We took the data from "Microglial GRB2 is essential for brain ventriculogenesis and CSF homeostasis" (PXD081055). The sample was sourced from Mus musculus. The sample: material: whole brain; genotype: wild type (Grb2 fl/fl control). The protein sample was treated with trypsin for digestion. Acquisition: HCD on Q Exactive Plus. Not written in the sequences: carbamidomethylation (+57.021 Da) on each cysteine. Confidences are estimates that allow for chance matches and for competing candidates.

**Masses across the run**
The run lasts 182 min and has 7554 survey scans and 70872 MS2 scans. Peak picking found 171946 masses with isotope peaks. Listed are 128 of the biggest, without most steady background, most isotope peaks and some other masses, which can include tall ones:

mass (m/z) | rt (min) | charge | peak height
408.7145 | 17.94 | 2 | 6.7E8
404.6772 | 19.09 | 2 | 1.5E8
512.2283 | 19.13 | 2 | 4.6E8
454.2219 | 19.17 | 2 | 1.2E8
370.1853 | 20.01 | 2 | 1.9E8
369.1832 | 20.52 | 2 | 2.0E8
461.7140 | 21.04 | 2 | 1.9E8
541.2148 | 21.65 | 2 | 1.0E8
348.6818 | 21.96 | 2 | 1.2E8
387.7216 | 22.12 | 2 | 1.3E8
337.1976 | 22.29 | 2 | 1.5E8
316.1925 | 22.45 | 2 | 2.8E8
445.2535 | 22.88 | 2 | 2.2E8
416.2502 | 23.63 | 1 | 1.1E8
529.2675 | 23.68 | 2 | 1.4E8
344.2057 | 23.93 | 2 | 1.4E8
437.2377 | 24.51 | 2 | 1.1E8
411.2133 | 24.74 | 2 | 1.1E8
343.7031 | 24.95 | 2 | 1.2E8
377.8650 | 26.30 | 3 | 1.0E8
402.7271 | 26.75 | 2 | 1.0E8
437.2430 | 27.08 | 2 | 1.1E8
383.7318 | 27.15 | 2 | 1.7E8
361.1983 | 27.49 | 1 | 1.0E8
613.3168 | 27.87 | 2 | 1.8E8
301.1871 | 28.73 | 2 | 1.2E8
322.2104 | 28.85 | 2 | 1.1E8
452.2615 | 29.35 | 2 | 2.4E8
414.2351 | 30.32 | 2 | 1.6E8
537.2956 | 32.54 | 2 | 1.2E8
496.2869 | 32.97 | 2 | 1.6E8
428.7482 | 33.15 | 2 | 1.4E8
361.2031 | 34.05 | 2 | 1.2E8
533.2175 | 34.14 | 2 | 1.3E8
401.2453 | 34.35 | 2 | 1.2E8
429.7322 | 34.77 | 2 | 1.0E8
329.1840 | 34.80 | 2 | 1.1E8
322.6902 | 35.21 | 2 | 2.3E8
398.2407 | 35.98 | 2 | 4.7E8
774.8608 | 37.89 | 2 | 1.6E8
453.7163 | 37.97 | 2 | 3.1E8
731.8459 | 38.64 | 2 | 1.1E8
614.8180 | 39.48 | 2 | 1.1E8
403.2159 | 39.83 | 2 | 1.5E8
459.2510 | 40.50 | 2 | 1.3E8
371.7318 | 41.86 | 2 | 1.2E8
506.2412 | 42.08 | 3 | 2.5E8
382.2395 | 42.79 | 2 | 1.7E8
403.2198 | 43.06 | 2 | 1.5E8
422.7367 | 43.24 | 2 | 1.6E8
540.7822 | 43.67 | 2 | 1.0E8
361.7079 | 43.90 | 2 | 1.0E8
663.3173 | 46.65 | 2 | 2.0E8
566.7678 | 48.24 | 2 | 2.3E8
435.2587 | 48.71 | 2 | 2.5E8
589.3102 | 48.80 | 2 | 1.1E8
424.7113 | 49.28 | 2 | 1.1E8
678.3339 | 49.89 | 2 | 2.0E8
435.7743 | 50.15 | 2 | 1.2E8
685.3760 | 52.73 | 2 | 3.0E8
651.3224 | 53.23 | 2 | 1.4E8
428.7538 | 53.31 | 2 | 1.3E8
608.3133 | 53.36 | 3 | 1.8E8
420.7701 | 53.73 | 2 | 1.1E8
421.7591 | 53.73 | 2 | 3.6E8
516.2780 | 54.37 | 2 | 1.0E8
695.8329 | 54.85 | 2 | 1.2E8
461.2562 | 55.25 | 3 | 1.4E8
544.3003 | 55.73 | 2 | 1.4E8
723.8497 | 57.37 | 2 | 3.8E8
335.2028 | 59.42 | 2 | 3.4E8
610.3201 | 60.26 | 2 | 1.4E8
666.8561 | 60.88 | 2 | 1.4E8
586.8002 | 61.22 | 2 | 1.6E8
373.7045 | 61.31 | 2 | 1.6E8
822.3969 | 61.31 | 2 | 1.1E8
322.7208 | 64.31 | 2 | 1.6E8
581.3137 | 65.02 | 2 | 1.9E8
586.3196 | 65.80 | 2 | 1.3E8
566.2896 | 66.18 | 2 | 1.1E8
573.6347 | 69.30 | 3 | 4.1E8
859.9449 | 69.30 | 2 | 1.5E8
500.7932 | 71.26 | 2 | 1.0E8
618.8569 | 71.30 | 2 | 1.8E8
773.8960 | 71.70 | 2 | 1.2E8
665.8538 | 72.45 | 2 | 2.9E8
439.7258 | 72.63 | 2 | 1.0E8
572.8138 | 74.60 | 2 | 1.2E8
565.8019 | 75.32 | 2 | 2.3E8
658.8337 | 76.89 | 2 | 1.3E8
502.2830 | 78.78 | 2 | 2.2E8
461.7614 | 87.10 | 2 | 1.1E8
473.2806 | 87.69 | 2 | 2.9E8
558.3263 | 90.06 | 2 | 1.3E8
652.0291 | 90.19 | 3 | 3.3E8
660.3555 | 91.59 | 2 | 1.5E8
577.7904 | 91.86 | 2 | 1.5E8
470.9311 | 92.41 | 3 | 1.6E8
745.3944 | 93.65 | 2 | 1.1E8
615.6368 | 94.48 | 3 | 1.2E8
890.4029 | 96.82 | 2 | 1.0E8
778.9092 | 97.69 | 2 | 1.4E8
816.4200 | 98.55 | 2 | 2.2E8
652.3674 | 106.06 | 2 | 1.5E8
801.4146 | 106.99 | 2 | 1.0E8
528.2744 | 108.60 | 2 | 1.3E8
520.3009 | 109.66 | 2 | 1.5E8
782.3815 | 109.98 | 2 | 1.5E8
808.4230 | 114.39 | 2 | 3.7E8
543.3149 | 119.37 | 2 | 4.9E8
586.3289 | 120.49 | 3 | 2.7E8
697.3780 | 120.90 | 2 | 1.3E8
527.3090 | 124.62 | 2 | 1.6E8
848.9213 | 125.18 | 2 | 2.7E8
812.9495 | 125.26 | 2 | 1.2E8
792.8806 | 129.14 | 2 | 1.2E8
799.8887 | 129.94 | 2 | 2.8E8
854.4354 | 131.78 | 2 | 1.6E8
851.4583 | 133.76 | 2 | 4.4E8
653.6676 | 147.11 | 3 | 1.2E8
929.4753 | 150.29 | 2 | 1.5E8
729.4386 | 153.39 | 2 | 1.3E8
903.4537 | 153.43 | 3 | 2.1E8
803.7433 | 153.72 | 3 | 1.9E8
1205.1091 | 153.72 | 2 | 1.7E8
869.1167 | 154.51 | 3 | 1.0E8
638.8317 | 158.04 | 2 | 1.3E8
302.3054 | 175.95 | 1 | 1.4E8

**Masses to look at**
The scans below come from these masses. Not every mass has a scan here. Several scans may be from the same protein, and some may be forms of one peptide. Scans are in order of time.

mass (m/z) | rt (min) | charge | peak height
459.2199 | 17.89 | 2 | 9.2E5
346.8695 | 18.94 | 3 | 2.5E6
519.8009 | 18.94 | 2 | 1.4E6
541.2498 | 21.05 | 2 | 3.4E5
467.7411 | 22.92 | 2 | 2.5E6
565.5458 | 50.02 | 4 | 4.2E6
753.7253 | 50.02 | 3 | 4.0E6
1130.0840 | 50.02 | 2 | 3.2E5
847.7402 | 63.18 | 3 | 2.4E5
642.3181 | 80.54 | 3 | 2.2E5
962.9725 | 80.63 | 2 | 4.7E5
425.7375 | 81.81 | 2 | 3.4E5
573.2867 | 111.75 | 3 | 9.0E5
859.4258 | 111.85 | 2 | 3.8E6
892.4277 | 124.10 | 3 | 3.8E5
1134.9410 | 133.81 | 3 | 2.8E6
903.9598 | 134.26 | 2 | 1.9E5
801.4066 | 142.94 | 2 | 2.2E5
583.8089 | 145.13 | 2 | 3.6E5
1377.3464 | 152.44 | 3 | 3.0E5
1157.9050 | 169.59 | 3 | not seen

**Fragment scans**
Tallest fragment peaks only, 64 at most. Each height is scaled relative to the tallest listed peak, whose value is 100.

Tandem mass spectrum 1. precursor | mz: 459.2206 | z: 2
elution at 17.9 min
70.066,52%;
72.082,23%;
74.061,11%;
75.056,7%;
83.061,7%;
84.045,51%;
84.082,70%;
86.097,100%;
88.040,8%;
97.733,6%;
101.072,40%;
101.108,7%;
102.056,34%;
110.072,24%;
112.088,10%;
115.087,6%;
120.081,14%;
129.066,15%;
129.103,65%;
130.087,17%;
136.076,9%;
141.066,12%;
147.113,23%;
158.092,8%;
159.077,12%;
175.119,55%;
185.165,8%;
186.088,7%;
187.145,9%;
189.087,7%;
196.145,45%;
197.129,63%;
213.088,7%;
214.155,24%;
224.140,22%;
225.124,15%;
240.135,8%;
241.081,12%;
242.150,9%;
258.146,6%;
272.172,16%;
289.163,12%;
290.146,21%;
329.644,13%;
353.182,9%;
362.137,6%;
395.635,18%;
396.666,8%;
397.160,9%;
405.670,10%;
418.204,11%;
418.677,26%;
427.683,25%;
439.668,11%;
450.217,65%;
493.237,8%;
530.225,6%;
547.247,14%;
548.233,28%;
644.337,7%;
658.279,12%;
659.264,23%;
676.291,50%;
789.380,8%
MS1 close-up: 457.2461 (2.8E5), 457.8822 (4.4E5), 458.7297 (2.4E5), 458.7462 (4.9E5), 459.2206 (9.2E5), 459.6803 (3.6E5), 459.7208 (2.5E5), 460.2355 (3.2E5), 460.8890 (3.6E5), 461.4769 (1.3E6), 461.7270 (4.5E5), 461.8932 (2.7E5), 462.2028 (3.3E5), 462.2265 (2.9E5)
Peak labels:
m/z 84.045: imm(E-H2O)
m/z 86.097: imm(L/I)
m/z 88.040: imm(D)
m/z 101.072: a1+
m/z 102.056: imm(E)
m/z 112.088: imm(R-NH3)
m/z 158.092: y1-NH3+
m/z 175.119: y1+
m/z 214.155: a2+
m/z 224.140: b2-H2O+
m/z 225.124: b2-NH3+
m/z 242.150: b2+
m/z 290.146: y2+
m/z 329.644: y5-H2O++
m/z 353.182: b3-NH3+
m/z 450.217: prec-H2O++
m/z 530.225: y4-H2O+
m/z 548.233: y4+
m/z 658.279: y5-H2O+
m/z 659.264: y5-NH3+
m/z 676.291: y5+
m/z 789.380: y6+
Call: QLQEEDR
Certainty: 85%

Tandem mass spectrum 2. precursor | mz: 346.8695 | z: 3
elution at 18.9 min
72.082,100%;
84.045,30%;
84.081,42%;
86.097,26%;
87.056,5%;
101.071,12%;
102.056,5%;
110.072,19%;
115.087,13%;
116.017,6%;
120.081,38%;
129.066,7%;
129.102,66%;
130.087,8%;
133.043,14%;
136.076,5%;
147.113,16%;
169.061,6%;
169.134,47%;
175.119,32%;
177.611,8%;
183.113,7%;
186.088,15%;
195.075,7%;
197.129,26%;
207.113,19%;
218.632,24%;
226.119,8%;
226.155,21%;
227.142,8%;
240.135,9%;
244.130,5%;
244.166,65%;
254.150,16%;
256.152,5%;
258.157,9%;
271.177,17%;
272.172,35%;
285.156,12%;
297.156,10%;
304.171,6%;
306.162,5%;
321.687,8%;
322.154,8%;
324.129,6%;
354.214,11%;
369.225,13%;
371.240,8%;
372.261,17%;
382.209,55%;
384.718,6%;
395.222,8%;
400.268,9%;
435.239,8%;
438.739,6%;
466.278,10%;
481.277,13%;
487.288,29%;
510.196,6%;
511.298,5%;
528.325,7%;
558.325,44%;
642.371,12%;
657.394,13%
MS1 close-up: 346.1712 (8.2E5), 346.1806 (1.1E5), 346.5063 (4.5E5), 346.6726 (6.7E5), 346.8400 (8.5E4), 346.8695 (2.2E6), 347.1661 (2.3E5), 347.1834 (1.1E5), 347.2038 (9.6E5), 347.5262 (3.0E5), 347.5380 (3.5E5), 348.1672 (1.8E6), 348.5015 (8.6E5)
Peak labels:
m/z 72.082: imm(V)
m/z 84.045: imm(Q-NH3)
m/z 84.081: imm(K-NH3)
m/z 101.071: imm(Q)
m/z 129.102: y1-H2O+
m/z 130.087: y1-NH3+
m/z 147.113: y1+
m/z 169.134: a2+
m/z 186.088: internal GQ
m/z 197.129: b2+
m/z 226.155: a3+
m/z 227.142: y2-NH3+
m/z 244.130: internal DK
m/z 244.166: y2+
m/z 254.150: b3+
m/z 285.156: internal VGQ
m/z 354.214: a4+
m/z 372.261: y3+
m/z 382.209: b4+
m/z 384.718: y7-NH3++
m/z 481.277: b5+
m/z 487.288: y4+
m/z 558.325: y5+
m/z 657.394: y6+
Call: PVGQVADKPK
Certainty: 99%
From: Reticulon-1 (Rtn1, Q8K0T0)

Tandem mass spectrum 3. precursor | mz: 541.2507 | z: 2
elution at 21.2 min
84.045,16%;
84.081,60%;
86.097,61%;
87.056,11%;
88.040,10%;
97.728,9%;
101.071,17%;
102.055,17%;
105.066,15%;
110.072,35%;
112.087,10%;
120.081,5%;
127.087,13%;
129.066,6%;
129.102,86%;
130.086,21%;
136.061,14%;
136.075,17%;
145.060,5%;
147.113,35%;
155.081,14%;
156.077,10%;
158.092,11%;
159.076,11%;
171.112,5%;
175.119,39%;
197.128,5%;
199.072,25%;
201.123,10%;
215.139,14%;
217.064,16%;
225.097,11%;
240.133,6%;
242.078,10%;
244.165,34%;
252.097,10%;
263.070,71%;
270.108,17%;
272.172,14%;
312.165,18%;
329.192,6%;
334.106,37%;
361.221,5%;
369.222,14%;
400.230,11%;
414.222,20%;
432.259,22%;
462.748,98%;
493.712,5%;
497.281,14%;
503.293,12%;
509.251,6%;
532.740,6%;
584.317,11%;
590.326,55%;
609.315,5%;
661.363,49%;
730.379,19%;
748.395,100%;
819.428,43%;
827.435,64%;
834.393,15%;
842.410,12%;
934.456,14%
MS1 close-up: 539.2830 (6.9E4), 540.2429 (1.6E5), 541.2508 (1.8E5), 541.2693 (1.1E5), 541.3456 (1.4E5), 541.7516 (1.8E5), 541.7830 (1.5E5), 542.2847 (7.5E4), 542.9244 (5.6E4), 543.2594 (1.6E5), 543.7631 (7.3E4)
Peak labels:
m/z 88.040: imm(D)
m/z 112.087: imm(R-NH3)
m/z 158.092: y1-NH3+
m/z 175.119: y1+
m/z 199.072: b2-CH4SO+
m/z 263.070: b2+
m/z 270.108: b3-CH4SO+
m/z 334.106: b3+
m/z 361.221: y3+
m/z 432.259: y4+
m/z 503.293: y5+
m/z 509.251: prec-CH4SO++
m/z 532.740: prec-NH3++
m/z 590.326: y6+
m/z 661.363: y7+
m/z 730.379: y8-H2O+
m/z 748.395: y8+
m/z 819.428: y9+
m/z 934.456: y10+
Call: M[Oxidation]DASASAASVR
Certainty: 99%
From: Aflatoxin B1 aldehyde reductase member 2 (Akr7a2, Q8CG76)

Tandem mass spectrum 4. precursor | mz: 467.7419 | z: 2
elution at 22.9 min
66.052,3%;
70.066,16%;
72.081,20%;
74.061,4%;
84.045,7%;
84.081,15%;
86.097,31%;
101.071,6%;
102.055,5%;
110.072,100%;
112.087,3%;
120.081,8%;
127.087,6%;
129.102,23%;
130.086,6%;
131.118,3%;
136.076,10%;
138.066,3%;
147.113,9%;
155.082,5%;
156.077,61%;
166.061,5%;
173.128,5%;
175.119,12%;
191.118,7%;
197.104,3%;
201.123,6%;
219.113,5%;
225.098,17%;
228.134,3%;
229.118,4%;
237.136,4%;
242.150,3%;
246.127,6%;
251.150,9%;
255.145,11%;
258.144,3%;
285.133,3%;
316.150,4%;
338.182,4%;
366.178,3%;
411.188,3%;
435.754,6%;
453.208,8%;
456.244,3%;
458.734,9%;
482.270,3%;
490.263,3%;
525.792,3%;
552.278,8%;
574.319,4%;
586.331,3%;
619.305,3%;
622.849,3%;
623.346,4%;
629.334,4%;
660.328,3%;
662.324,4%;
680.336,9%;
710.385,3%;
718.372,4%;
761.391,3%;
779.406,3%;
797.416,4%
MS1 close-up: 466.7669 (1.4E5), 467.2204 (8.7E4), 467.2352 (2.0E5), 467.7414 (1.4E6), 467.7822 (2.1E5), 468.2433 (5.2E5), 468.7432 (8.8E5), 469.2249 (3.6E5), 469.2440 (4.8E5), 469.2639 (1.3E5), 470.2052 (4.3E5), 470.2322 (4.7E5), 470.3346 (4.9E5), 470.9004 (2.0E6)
Peak labels:
m/z 70.066: imm(P)
m/z 72.081: imm(V)
m/z 84.081: imm(K-NH3)
m/z 110.072: imm(H)
m/z 120.081: imm(F)
m/z 129.102: y1-H2O+
m/z 130.086: y1-NH3+
m/z 136.076: imm(Y)
m/z 147.113: y1+
m/z 197.104: a2+
m/z 225.098: b2+
m/z 458.734: prec-H2O++
m/z 710.385: y6+
m/z 779.406: y7-H2O+
m/z 797.416: y7+
Call: HSVFGYPK
Certainty: 90%
From: Mage-g2 (Nscme3l, Q99PB1)

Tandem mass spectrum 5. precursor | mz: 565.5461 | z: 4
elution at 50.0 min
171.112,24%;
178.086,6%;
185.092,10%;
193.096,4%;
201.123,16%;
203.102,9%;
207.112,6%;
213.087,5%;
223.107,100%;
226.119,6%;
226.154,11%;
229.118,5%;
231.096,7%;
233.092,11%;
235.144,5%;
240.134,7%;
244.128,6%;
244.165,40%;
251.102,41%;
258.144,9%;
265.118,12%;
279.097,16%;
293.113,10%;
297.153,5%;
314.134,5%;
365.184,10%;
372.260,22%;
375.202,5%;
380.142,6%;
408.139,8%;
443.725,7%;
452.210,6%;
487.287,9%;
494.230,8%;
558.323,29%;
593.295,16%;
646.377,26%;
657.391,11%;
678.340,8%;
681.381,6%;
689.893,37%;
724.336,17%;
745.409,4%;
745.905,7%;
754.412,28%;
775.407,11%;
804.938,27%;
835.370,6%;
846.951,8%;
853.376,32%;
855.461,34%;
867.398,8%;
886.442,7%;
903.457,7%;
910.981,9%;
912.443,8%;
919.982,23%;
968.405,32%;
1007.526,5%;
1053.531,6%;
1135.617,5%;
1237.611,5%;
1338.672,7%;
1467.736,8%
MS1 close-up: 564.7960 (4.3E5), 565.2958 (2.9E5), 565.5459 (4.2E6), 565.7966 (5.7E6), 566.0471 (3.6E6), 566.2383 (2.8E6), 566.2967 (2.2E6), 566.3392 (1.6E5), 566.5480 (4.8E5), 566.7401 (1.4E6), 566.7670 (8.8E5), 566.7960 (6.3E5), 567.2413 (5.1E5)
Compared with scan 2, this peptide measures about 1220.57 Da heavier. The peaks in common include scan 2's y2+, y3+, y4+, y5+ and y6+.
Peak labels:
m/z 171.112: b2+
m/z 185.092: internal SP
m/z 201.123: internal LS
m/z 203.102: internal TT
m/z 213.087: internal ET-H2O
m/z 223.107: internal SY-CO
m/z 226.154: y2-H2O+
m/z 231.096: internal ET
m/z 233.092: internal SY-H2O
m/z 235.144: y4-H2O++
m/z 240.134: b3-H2O+
m/z 244.128: internal DK
m/z 244.165: y2+
m/z 251.102: internal SY
m/z 258.144: b3+
m/z 265.118: internal YE-CO
m/z 293.113: internal YE
m/z 314.134: internal ESP
m/z 372.260: y3+
m/z 380.142: internal SYE
m/z 487.287: y4+
m/z 558.323: y5+
m/z 646.377: y12++
m/z 657.391: y6+
m/z 681.381: y13-NH3++
m/z 689.893: y13++
m/z 745.409: y14-H2O++
m/z 745.905: y14-NH3++
m/z 754.412: y14++
m/z 804.938: y15++
m/z 846.951: y16-NH3++
m/z 855.461: y16++
m/z 910.981: y17-H2O++
m/z 919.982: y17++
Call: GLSYETTESPRPVGQVADKPK
Certainty: 99%
From: Reticulon-1 (Rtn1, Q8K0T0)
Probably mixed in: YDEMVESMK, 2+, precursor 566.24. Ions: b2+ 279.097, y3+ 365.184, b3+ 408.139, y4+ 494.230, y5+ 593.295, y6+ 724.336, y7+ 853.376, y8+ 968.405

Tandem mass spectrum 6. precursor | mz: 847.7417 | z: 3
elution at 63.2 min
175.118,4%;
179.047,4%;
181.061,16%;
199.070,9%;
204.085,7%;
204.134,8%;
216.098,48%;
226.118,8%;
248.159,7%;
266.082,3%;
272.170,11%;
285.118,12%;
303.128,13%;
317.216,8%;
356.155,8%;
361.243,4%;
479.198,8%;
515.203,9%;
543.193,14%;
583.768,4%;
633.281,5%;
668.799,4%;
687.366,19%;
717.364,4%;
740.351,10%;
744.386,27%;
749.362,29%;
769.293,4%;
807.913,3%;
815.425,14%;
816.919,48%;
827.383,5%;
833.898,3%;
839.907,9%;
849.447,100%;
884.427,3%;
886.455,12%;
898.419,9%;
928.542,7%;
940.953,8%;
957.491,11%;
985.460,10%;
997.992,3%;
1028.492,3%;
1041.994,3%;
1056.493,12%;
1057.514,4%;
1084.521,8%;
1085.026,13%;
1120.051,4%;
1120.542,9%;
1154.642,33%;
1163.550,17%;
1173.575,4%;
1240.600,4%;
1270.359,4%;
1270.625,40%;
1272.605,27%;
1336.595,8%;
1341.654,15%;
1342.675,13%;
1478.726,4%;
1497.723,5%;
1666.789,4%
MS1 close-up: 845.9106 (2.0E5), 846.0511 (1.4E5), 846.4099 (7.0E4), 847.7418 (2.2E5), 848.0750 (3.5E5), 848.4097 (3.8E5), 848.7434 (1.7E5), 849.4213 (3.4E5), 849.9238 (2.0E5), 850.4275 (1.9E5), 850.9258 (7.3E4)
Peak labels:
m/z 199.070: b2-NH3+
m/z 204.134: y2+
m/z 216.098: b2+
m/z 226.118: internal AGP
m/z 285.118: b3-H2O+
m/z 303.128: b3+
m/z 317.216: y3+
m/z 356.155: b4-H2O+
m/z 687.366: y7+
m/z 744.386: y8+
m/z 815.425: y9+
m/z 833.898: y18++
m/z 886.455: y10+
m/z 940.953: y20++
m/z 957.491: y11+
m/z 1084.521: y23++
m/z 1085.026: y23++ isotope
m/z 1120.051: y24++
m/z 1163.550: y25++
m/z 1173.575: y13+
m/z 1270.625: y14+
m/z 1341.654: y15+
m/z 1478.726: y16+
m/z 1666.789: y18+
Call: SQSASSIDVSTHAPSEAAAGPGSELGK
Certainty: 99%
From: Phosphatidylinositide phosphatase SAC2 (Inpp5f, Q8CDA1)

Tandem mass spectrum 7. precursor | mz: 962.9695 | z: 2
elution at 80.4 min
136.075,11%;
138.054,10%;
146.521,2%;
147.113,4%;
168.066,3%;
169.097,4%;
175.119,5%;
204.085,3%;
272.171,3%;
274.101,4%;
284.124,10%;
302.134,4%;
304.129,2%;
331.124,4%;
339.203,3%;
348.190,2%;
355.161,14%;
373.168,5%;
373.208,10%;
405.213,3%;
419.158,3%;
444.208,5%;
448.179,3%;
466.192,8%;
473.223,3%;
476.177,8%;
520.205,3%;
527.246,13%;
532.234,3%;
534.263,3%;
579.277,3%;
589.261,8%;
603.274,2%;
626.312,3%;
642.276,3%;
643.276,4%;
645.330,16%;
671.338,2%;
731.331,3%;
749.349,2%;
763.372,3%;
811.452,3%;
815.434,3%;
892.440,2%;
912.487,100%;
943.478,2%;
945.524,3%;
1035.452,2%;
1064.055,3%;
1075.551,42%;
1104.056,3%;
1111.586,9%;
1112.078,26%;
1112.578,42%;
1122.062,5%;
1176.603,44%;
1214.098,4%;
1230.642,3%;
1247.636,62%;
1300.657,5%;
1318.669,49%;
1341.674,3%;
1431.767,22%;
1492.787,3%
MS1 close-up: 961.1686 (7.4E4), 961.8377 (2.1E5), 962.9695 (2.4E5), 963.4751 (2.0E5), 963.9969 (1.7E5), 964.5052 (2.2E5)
Peak labels:
m/z 136.075: imm(Y)
m/z 169.097: internal PA
m/z 175.119: y1+
m/z 272.171: y2+
m/z 274.101: b3+
m/z 331.124: b4+
m/z 348.190: internal YLA
m/z 405.213: internal GYLA
m/z 476.177: b5-H2O+
m/z 589.261: b6-H2O+
m/z 645.330: y6+
m/z 731.331: b8-H2O+
m/z 749.349: b8+
m/z 815.434: y8+
m/z 912.487: y9+
m/z 1075.551: y10+
m/z 1176.603: y11+
m/z 1247.636: y12+
m/z 1300.657: y13-H2O+
m/z 1318.669: y13+
m/z 1431.767: y14+
Call: GSEGYLAATYPAVGQTSPR
Certainty: 99%
From: Neurofibromin (Nf1, Q04690)

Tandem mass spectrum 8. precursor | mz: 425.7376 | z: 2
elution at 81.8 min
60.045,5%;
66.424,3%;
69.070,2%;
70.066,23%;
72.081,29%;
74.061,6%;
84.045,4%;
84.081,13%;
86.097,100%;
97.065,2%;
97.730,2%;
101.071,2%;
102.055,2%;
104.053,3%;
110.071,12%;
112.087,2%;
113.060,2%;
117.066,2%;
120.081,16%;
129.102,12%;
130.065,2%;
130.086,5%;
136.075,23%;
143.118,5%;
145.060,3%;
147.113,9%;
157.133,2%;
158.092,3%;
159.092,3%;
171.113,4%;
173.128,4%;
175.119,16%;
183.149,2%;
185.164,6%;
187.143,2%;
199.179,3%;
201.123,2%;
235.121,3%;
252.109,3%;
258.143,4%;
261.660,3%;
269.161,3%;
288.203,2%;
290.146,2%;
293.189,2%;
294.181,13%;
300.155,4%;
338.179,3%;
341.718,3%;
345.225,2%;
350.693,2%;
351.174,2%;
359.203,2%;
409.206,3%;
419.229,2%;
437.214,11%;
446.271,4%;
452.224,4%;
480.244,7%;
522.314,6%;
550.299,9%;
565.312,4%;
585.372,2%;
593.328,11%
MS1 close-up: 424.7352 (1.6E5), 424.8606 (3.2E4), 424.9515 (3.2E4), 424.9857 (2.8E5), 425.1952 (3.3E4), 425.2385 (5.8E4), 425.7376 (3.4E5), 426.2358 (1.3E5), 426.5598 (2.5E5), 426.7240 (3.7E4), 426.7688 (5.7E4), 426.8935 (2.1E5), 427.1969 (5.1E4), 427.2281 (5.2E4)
Peak labels:
m/z 60.045: a1+
m/z 84.081: imm(K-NH3)
m/z 86.097: imm(L/I)
m/z 117.066: a2+
m/z 120.081: imm(F)
m/z 129.102: y1-H2O+
m/z 130.086: y1-NH3+
m/z 145.060: b2+
m/z 147.113: y1+
m/z 258.143: b3+
m/z 294.181: y2+
m/z 300.155: internal LAD
m/z 409.206: y3+
m/z 480.244: y4+
m/z 593.328: y5+
Call: SGILADFK
Certainty: 99%
From: 4-aminobutyrate aminotransferase, mitochondrial (Abat, P61922)

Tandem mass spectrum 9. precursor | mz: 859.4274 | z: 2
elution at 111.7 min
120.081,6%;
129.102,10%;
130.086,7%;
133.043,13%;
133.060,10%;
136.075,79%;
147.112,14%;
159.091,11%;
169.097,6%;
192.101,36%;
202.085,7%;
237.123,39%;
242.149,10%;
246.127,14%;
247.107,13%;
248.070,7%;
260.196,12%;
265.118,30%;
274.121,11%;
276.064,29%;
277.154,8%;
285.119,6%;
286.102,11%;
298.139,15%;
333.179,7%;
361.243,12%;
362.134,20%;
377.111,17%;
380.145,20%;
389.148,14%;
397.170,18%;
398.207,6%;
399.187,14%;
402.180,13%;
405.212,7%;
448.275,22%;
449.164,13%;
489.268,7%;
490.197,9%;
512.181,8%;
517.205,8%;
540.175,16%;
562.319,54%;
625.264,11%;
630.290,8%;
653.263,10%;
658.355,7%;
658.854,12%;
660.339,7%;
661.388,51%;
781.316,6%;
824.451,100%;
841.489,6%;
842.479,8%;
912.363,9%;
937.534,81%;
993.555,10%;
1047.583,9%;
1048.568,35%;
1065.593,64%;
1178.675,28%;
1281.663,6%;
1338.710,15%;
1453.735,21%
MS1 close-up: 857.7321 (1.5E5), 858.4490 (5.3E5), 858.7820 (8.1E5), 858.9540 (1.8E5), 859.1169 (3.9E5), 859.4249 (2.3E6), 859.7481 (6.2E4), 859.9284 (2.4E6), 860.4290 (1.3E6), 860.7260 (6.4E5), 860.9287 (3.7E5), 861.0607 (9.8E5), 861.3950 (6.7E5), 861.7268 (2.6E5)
Peak labels:
m/z 129.102: y1-H2O+
m/z 130.086: y1-NH3+
m/z 133.043: imm(C(cam))
m/z 136.075: imm(Y)
m/z 147.112: y1+
m/z 237.123: a2+
m/z 242.149: internal LQ
m/z 246.127: internal CL-CO
m/z 247.107: b2-H2O+
m/z 248.070: internal DC-CO
m/z 260.196: y2+
m/z 265.118: b2+
m/z 274.121: internal CL
m/z 276.064: internal DC
m/z 277.154: internal LY
m/z 361.243: y3+
m/z 362.134: b3-H2O+
m/z 377.111: internal TDC
m/z 380.145: b3+
m/z 389.148: internal DCL
m/z 402.180: internal CLQ
m/z 405.212: internal QLY
m/z 448.275: y4+
m/z 490.197: internal TDCL
m/z 512.181: a4+
m/z 517.205: internal DCLQ
m/z 540.175: b4+
m/z 562.319: y5+
m/z 625.264: a5+
m/z 653.263: b5+
m/z 661.388: y6+
m/z 781.316: b6+
m/z 824.451: y7+
m/z 937.534: y8+
m/z 1047.583: y9-H2O+
m/z 1048.568: y9-NH3+
m/z 1065.593: y9+
m/z 1178.675: y10+
m/z 1338.710: y11+
m/z 1453.735: y12+
Call: YTDCLQLYVNSTLK
Certainty: 99%
From: Reticulon-1 (Rtn1, Q8K0T0)

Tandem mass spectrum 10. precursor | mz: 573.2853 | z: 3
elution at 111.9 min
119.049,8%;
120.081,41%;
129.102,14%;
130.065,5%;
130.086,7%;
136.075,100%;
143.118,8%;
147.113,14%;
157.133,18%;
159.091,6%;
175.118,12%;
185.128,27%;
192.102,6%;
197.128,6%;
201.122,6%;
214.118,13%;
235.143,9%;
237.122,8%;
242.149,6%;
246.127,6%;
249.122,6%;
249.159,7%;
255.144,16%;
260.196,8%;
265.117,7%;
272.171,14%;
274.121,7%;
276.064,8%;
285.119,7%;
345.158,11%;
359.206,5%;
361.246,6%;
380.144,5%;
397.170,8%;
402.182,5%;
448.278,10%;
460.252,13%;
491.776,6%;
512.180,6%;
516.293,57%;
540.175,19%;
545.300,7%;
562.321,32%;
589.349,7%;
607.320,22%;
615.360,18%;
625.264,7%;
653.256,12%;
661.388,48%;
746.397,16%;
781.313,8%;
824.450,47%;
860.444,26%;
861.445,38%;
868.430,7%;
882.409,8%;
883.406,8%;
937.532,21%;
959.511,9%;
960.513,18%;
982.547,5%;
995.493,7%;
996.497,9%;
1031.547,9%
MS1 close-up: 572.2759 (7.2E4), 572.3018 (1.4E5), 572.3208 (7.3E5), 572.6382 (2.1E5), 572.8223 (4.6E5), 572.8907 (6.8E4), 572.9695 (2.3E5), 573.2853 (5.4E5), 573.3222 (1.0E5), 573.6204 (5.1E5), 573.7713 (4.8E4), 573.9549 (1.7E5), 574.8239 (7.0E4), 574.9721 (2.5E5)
Same neutral mass as scan 9, in a different charge state and at about the same time. The peaks in common include scan 9's y1+, y2+, y3+, y4+, y5+, y6+, y7+ and y8+.
Peak labels:
m/z 129.102: y1-H2O+
m/z 130.086: y1-NH3+
m/z 136.075: imm(Y)
m/z 147.113: y1+
m/z 237.122: a2+
m/z 260.196: y2+
m/z 265.117: b2+
m/z 361.246: y3+
m/z 380.144: b3+
m/z 402.182: internal CLQ
m/z 448.278: y4+
m/z 512.180: a4+
m/z 540.175: b4+
m/z 545.300: y5-NH3+
m/z 562.321: y5+
m/z 625.264: a5+
m/z 653.256: b5+
m/z 661.388: y6+
m/z 781.313: b6+
m/z 824.450: y7+
m/z 937.532: y8+
Call: YTDCLQLYVNSTLK
Certainty: 99%
From: Reticulon-1 (Rtn1, Q8K0T0)

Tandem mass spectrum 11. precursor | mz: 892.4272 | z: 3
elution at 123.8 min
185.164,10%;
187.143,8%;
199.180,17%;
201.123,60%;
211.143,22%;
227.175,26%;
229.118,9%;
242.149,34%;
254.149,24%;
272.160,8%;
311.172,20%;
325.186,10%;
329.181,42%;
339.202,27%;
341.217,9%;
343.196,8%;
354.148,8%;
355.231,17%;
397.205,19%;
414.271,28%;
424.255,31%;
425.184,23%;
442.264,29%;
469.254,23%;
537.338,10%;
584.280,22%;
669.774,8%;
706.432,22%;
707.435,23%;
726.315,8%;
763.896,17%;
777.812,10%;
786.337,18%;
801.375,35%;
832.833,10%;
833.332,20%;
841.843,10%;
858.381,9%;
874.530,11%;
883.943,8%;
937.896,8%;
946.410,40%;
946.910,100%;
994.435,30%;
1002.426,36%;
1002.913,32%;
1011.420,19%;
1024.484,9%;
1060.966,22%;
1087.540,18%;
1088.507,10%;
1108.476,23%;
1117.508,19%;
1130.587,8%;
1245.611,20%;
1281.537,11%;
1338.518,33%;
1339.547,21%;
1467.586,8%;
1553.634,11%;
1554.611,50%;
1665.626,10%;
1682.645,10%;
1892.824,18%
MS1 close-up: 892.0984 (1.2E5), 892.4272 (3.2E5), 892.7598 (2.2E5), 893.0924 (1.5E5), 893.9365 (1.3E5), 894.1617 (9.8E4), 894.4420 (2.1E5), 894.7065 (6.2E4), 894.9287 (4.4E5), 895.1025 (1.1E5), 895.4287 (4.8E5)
Peak labels:
m/z 199.180: internal II-CO
m/z 201.123: b2+
m/z 211.143: internal PI
m/z 227.175: internal II
m/z 229.118: internal VE
m/z 242.149: internal IQ
m/z 254.149: b3-H2O+
m/z 272.160: b3+
m/z 311.172: b4-H2O+
m/z 329.181: b4+
m/z 339.202: internal PIQ
m/z 341.217: internal VAGI
m/z 355.231: internal AGII
m/z 414.271: a5+
m/z 424.255: b5-H2O+
m/z 442.264: b5+
m/z 469.254: y3+
m/z 537.338: b6-H2O+
m/z 584.280: y4+
m/z 669.774: y12++
m/z 777.812: y14++
m/z 786.337: y6+
m/z 832.833: y15-H2O++
m/z 833.332: y15-NH3++
m/z 841.843: y15++
m/z 937.896: y17-H2O++
m/z 946.910: y17++
m/z 994.435: y8+
m/z 1002.426: y18-H2O++
m/z 1002.913: y18-NH3++
m/z 1011.420: y18++
m/z 1060.966: y19++
m/z 1117.508: y20++
m/z 1281.537: y11+
m/z 1338.518: y12+
m/z 1467.586: y13+
m/z 1554.611: y14+
m/z 1665.626: y15-NH3+
m/z 1682.645: y15+
m/z 1892.824: y17+
Call: TVAGIIVEPIQSEGGDN[Deamidated]HASDDFFR
Certainty: 50%
From: 4-aminobutyrate aminotransferase, mitochondrial (Abat, P61922), if the peptide is right

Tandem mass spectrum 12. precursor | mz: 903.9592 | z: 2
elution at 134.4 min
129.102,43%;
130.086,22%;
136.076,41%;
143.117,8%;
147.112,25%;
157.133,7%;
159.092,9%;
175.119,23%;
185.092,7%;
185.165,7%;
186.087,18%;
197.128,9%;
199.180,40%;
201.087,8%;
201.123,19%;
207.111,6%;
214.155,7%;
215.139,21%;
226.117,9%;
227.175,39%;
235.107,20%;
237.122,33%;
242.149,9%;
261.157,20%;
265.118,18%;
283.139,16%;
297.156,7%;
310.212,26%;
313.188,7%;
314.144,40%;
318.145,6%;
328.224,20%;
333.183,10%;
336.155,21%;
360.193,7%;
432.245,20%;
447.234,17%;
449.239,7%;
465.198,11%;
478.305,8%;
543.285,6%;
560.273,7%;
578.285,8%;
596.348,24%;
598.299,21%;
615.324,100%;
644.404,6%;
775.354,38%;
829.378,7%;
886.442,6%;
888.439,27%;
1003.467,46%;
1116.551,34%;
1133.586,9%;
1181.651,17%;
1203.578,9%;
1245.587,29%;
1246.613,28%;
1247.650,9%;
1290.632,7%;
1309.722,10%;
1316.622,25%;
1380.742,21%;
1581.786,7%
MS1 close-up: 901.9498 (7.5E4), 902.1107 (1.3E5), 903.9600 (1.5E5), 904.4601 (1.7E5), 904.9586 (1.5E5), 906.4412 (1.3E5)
Peak labels:
m/z 129.102: y1-H2O+
m/z 130.086: y1-NH3+
m/z 136.076: imm(Y)
m/z 147.112: y1+
m/z 159.092: imm(W)
m/z 186.087: internal AN
m/z 197.128: internal LT-H2O
m/z 199.180: a2+
m/z 201.087: internal AE
m/z 207.111: internal YA-CO
m/z 215.139: internal LT
m/z 227.175: b2+
m/z 235.107: internal YA
m/z 237.122: internal TY-CO
m/z 265.118: internal TY
m/z 283.139: internal PAN
m/z 310.212: b3-H2O+
m/z 318.145: internal TYA-H2O
m/z 328.224: b3+
m/z 336.155: internal TYA
m/z 447.234: y3+
m/z 449.239: internal LTYA
m/z 465.198: internal TYAE
m/z 598.299: y5-NH3+
m/z 615.324: y5+
m/z 775.354: y6+
m/z 888.439: y7+
m/z 1003.467: y8+
m/z 1116.551: y9+
m/z 1245.587: y10+
m/z 1316.622: y11+
Call: LLTYAEIDICPANWK
Certainty: 99%
From: Cyclin-Y (Ccny, Q8BGU5)

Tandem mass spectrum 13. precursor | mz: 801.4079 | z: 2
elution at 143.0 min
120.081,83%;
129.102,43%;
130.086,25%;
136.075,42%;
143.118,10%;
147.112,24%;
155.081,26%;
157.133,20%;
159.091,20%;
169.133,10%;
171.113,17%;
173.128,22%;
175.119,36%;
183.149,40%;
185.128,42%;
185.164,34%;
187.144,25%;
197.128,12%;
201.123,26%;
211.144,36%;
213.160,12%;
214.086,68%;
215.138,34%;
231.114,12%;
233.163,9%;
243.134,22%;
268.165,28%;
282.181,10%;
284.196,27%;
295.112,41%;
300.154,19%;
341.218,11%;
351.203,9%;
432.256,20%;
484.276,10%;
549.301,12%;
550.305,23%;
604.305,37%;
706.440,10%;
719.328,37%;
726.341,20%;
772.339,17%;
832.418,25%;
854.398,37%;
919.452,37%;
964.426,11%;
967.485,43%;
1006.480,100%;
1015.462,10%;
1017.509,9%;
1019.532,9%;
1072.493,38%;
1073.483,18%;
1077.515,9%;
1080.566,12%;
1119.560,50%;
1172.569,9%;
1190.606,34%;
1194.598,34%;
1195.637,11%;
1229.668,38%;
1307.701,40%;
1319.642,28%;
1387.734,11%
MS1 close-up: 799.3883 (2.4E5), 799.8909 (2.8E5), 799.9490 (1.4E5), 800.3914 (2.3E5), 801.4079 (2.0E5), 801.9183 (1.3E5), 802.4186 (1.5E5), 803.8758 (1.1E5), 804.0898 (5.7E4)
Peak labels:
m/z 120.081: imm(F)
m/z 175.119: y1+
m/z 231.114: b2-CH4SO+
m/z 295.112: b2+
m/z 341.218: internal INL
m/z 726.341: y6+
m/z 854.398: y7+
m/z 967.485: y8+
m/z 1080.566: y9+
m/z 1194.598: y10+
m/z 1307.701: y11+
Call: FM[Oxidation]INLLQTFSSER
Certainty: 90%
From: Protein VAC14 homolog (Vac14, Q80WQ2)

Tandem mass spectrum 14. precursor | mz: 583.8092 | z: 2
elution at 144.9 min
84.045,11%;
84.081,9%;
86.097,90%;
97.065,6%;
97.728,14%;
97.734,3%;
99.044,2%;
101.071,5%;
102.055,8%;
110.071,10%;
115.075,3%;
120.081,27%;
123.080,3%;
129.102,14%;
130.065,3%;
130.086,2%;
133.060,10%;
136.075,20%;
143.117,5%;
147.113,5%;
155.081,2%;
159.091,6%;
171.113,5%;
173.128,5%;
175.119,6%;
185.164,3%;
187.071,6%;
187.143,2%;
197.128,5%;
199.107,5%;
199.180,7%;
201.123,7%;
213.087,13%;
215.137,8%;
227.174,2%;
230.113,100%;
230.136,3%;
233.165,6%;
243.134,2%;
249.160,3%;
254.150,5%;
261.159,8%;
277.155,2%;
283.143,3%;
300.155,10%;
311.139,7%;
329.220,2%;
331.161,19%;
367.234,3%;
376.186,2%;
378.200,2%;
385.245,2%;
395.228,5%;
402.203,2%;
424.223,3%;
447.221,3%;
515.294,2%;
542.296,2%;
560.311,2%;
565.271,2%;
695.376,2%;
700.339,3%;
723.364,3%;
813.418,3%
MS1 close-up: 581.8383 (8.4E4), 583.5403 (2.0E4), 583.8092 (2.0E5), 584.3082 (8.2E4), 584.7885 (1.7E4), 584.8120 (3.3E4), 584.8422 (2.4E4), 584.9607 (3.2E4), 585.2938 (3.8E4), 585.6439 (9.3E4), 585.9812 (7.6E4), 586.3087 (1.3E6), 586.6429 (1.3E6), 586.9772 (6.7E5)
Peak labels:
m/z 84.045: imm(E-H2O)
m/z 86.097: imm(L/I)
m/z 102.055: a1+
m/z 120.081: imm(F)
m/z 133.060: y1+
m/z 136.075: imm(Y)
m/z 143.117: internal GI-CO
m/z 171.113: internal GI
m/z 187.071: b2+
m/z 187.143: internal IT-CO
m/z 197.128: internal IT-H2O
m/z 199.107: internal TP
m/z 199.180: internal IL-CO
m/z 213.087: y2-NH3+
m/z 215.137: internal IT
m/z 227.174: internal IL
m/z 230.113: y2+
m/z 233.165: internal LF-CO
m/z 249.160: internal YI-CO
m/z 261.159: internal LF
m/z 277.155: internal YI
m/z 283.143: internal FY-CO
m/z 300.155: b3+
m/z 311.139: internal FY
m/z 331.161: y3+
m/z 378.200: internal YIT
m/z 395.228: b4-H2O+
m/z 424.223: internal LFY
m/z 542.296: b5-H2O+
m/z 560.311: b5+
m/z 695.376: a6+
m/z 723.364: b6+
Call: EGILFYITPN
Certainty: 99%
From: Sodium- and chloride-dependent GABA transporter 1 (Slc6a1, P31648)

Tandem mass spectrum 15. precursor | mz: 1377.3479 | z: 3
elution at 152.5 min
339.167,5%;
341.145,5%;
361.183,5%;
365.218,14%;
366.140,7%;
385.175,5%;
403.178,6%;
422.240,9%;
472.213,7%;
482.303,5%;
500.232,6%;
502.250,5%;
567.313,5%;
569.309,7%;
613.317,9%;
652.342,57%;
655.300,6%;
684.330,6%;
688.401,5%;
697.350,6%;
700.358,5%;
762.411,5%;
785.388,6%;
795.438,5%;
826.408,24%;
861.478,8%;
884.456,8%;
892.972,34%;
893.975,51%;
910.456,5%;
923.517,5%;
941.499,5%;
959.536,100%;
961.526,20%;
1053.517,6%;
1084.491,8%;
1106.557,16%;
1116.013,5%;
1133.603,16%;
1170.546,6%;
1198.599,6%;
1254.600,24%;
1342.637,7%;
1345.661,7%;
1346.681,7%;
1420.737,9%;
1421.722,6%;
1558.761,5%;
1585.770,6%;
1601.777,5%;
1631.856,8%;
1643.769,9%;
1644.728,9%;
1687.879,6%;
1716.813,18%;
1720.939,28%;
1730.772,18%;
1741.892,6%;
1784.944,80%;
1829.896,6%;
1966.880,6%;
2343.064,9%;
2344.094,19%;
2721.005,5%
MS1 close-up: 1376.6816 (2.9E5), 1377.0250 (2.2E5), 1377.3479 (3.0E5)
Peak labels:
m/z 365.218: internal IPGP
m/z 422.240: internal PGPLG
m/z 472.213: b4+
m/z 500.232: internal PTATE
m/z 613.317: internal PTATEI
m/z 652.342: y5+
m/z 697.350: b6+
m/z 826.408: b7+
m/z 884.456: y17-NH3++
m/z 892.972: y17++
m/z 959.536: y8+
m/z 1084.491: b9+
m/z 1106.557: y9+
m/z 1254.600: b11+
m/z 1345.661: b26-NH3++
m/z 1346.681: y12-NH3+
m/z 1420.737: y13+
m/z 1643.769: b15+
m/z 1687.879: y16+
m/z 1720.939: y17-CH4SO+
m/z 1730.772: b16+
m/z 1784.944: y17+
m/z 2343.064: b22+
Call: SQQQKPEEEAVSSSQSPTATEIPGPLGSGLM[Oxidation]PPLPFFNK isolated at M+3
Certainty: 85%
From: Reticulon-1 (Rtn1, Q8K0T0)

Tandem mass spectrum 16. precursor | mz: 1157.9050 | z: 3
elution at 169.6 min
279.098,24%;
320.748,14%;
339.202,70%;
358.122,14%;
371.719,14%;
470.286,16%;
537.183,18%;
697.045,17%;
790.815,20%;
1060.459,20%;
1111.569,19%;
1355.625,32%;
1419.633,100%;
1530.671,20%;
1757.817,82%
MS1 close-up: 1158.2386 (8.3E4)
Peak labels:
m/z 339.202: internal PLQ
m/z 1060.459: b10+
m/z 1355.625: y13-CH4SO+
m/z 1419.633: y13+
m/z 1530.671: y14-NH3+
m/z 1757.817: y16+
Call: DLDQASMEAVVSLLAGLPLQPEEGDGVELM[Oxidation]EAK isolated at M+1
Certainty: 60%
From: Neurofibromin (Nf1, Q04690), if the peptide is right

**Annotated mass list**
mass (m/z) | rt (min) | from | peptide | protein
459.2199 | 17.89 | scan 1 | QLQEEDR | -
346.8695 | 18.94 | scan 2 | PVGQVADKPK | Rtn1
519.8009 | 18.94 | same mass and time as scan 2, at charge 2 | PVGQVADKPK | Rtn1
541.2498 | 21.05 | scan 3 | M[Oxidation]DASASAASVR | Akr7a2
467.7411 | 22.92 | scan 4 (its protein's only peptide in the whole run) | HSVFGYPK | Nscme3l (rests on one peptide)
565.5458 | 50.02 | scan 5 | GLSYETTESPRPVGQVADKPK | Rtn1
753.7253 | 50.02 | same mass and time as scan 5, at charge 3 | GLSYETTESPRPVGQVADKPK | Rtn1
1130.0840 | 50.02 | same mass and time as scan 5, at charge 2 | GLSYETTESPRPVGQVADKPK | Rtn1
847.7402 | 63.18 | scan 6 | SQSASSIDVSTHAPSEAAAGPGSELGK | Inpp5f
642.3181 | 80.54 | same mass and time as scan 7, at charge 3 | GSEGYLAATYPAVGQTSPR | Nf1
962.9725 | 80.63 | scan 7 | GSEGYLAATYPAVGQTSPR | Nf1
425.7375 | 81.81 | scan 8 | SGILADFK | Abat
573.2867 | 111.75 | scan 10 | YTDCLQLYVNSTLK | Rtn1
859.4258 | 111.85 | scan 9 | YTDCLQLYVNSTLK | Rtn1
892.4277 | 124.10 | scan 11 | TVAGIIVEPIQSEGGDN[Deamidated]HASDDFFR (uncertain) | Abat, if the peptide is right
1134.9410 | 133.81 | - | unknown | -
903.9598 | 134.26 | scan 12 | LLTYAEIDICPANWK | Ccny
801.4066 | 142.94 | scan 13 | FM[Oxidation]INLLQTFSSER | Vac14
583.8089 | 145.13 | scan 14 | EGILFYITPN | Slc6a1
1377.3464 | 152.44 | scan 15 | SQQQKPEEEAVSSSQSPTATEIPGPLGSGLM[Oxidation]PPLPFFNK isolated at M+3 | Rtn1
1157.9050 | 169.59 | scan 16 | DLDQASMEAVVSLLAGLPLQPEEGDGVELM[Oxidation]EAK isolated at M+1 (uncertain) | Nf1, if the peptide is right

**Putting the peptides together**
- Scans 2, 5, 9, 10 and 15: 4 peptides of Reticulon-1 (Rtn1, Q8K0T0). These scans cover residues 365-385, 552-590 and 679-692 of its 780 residues.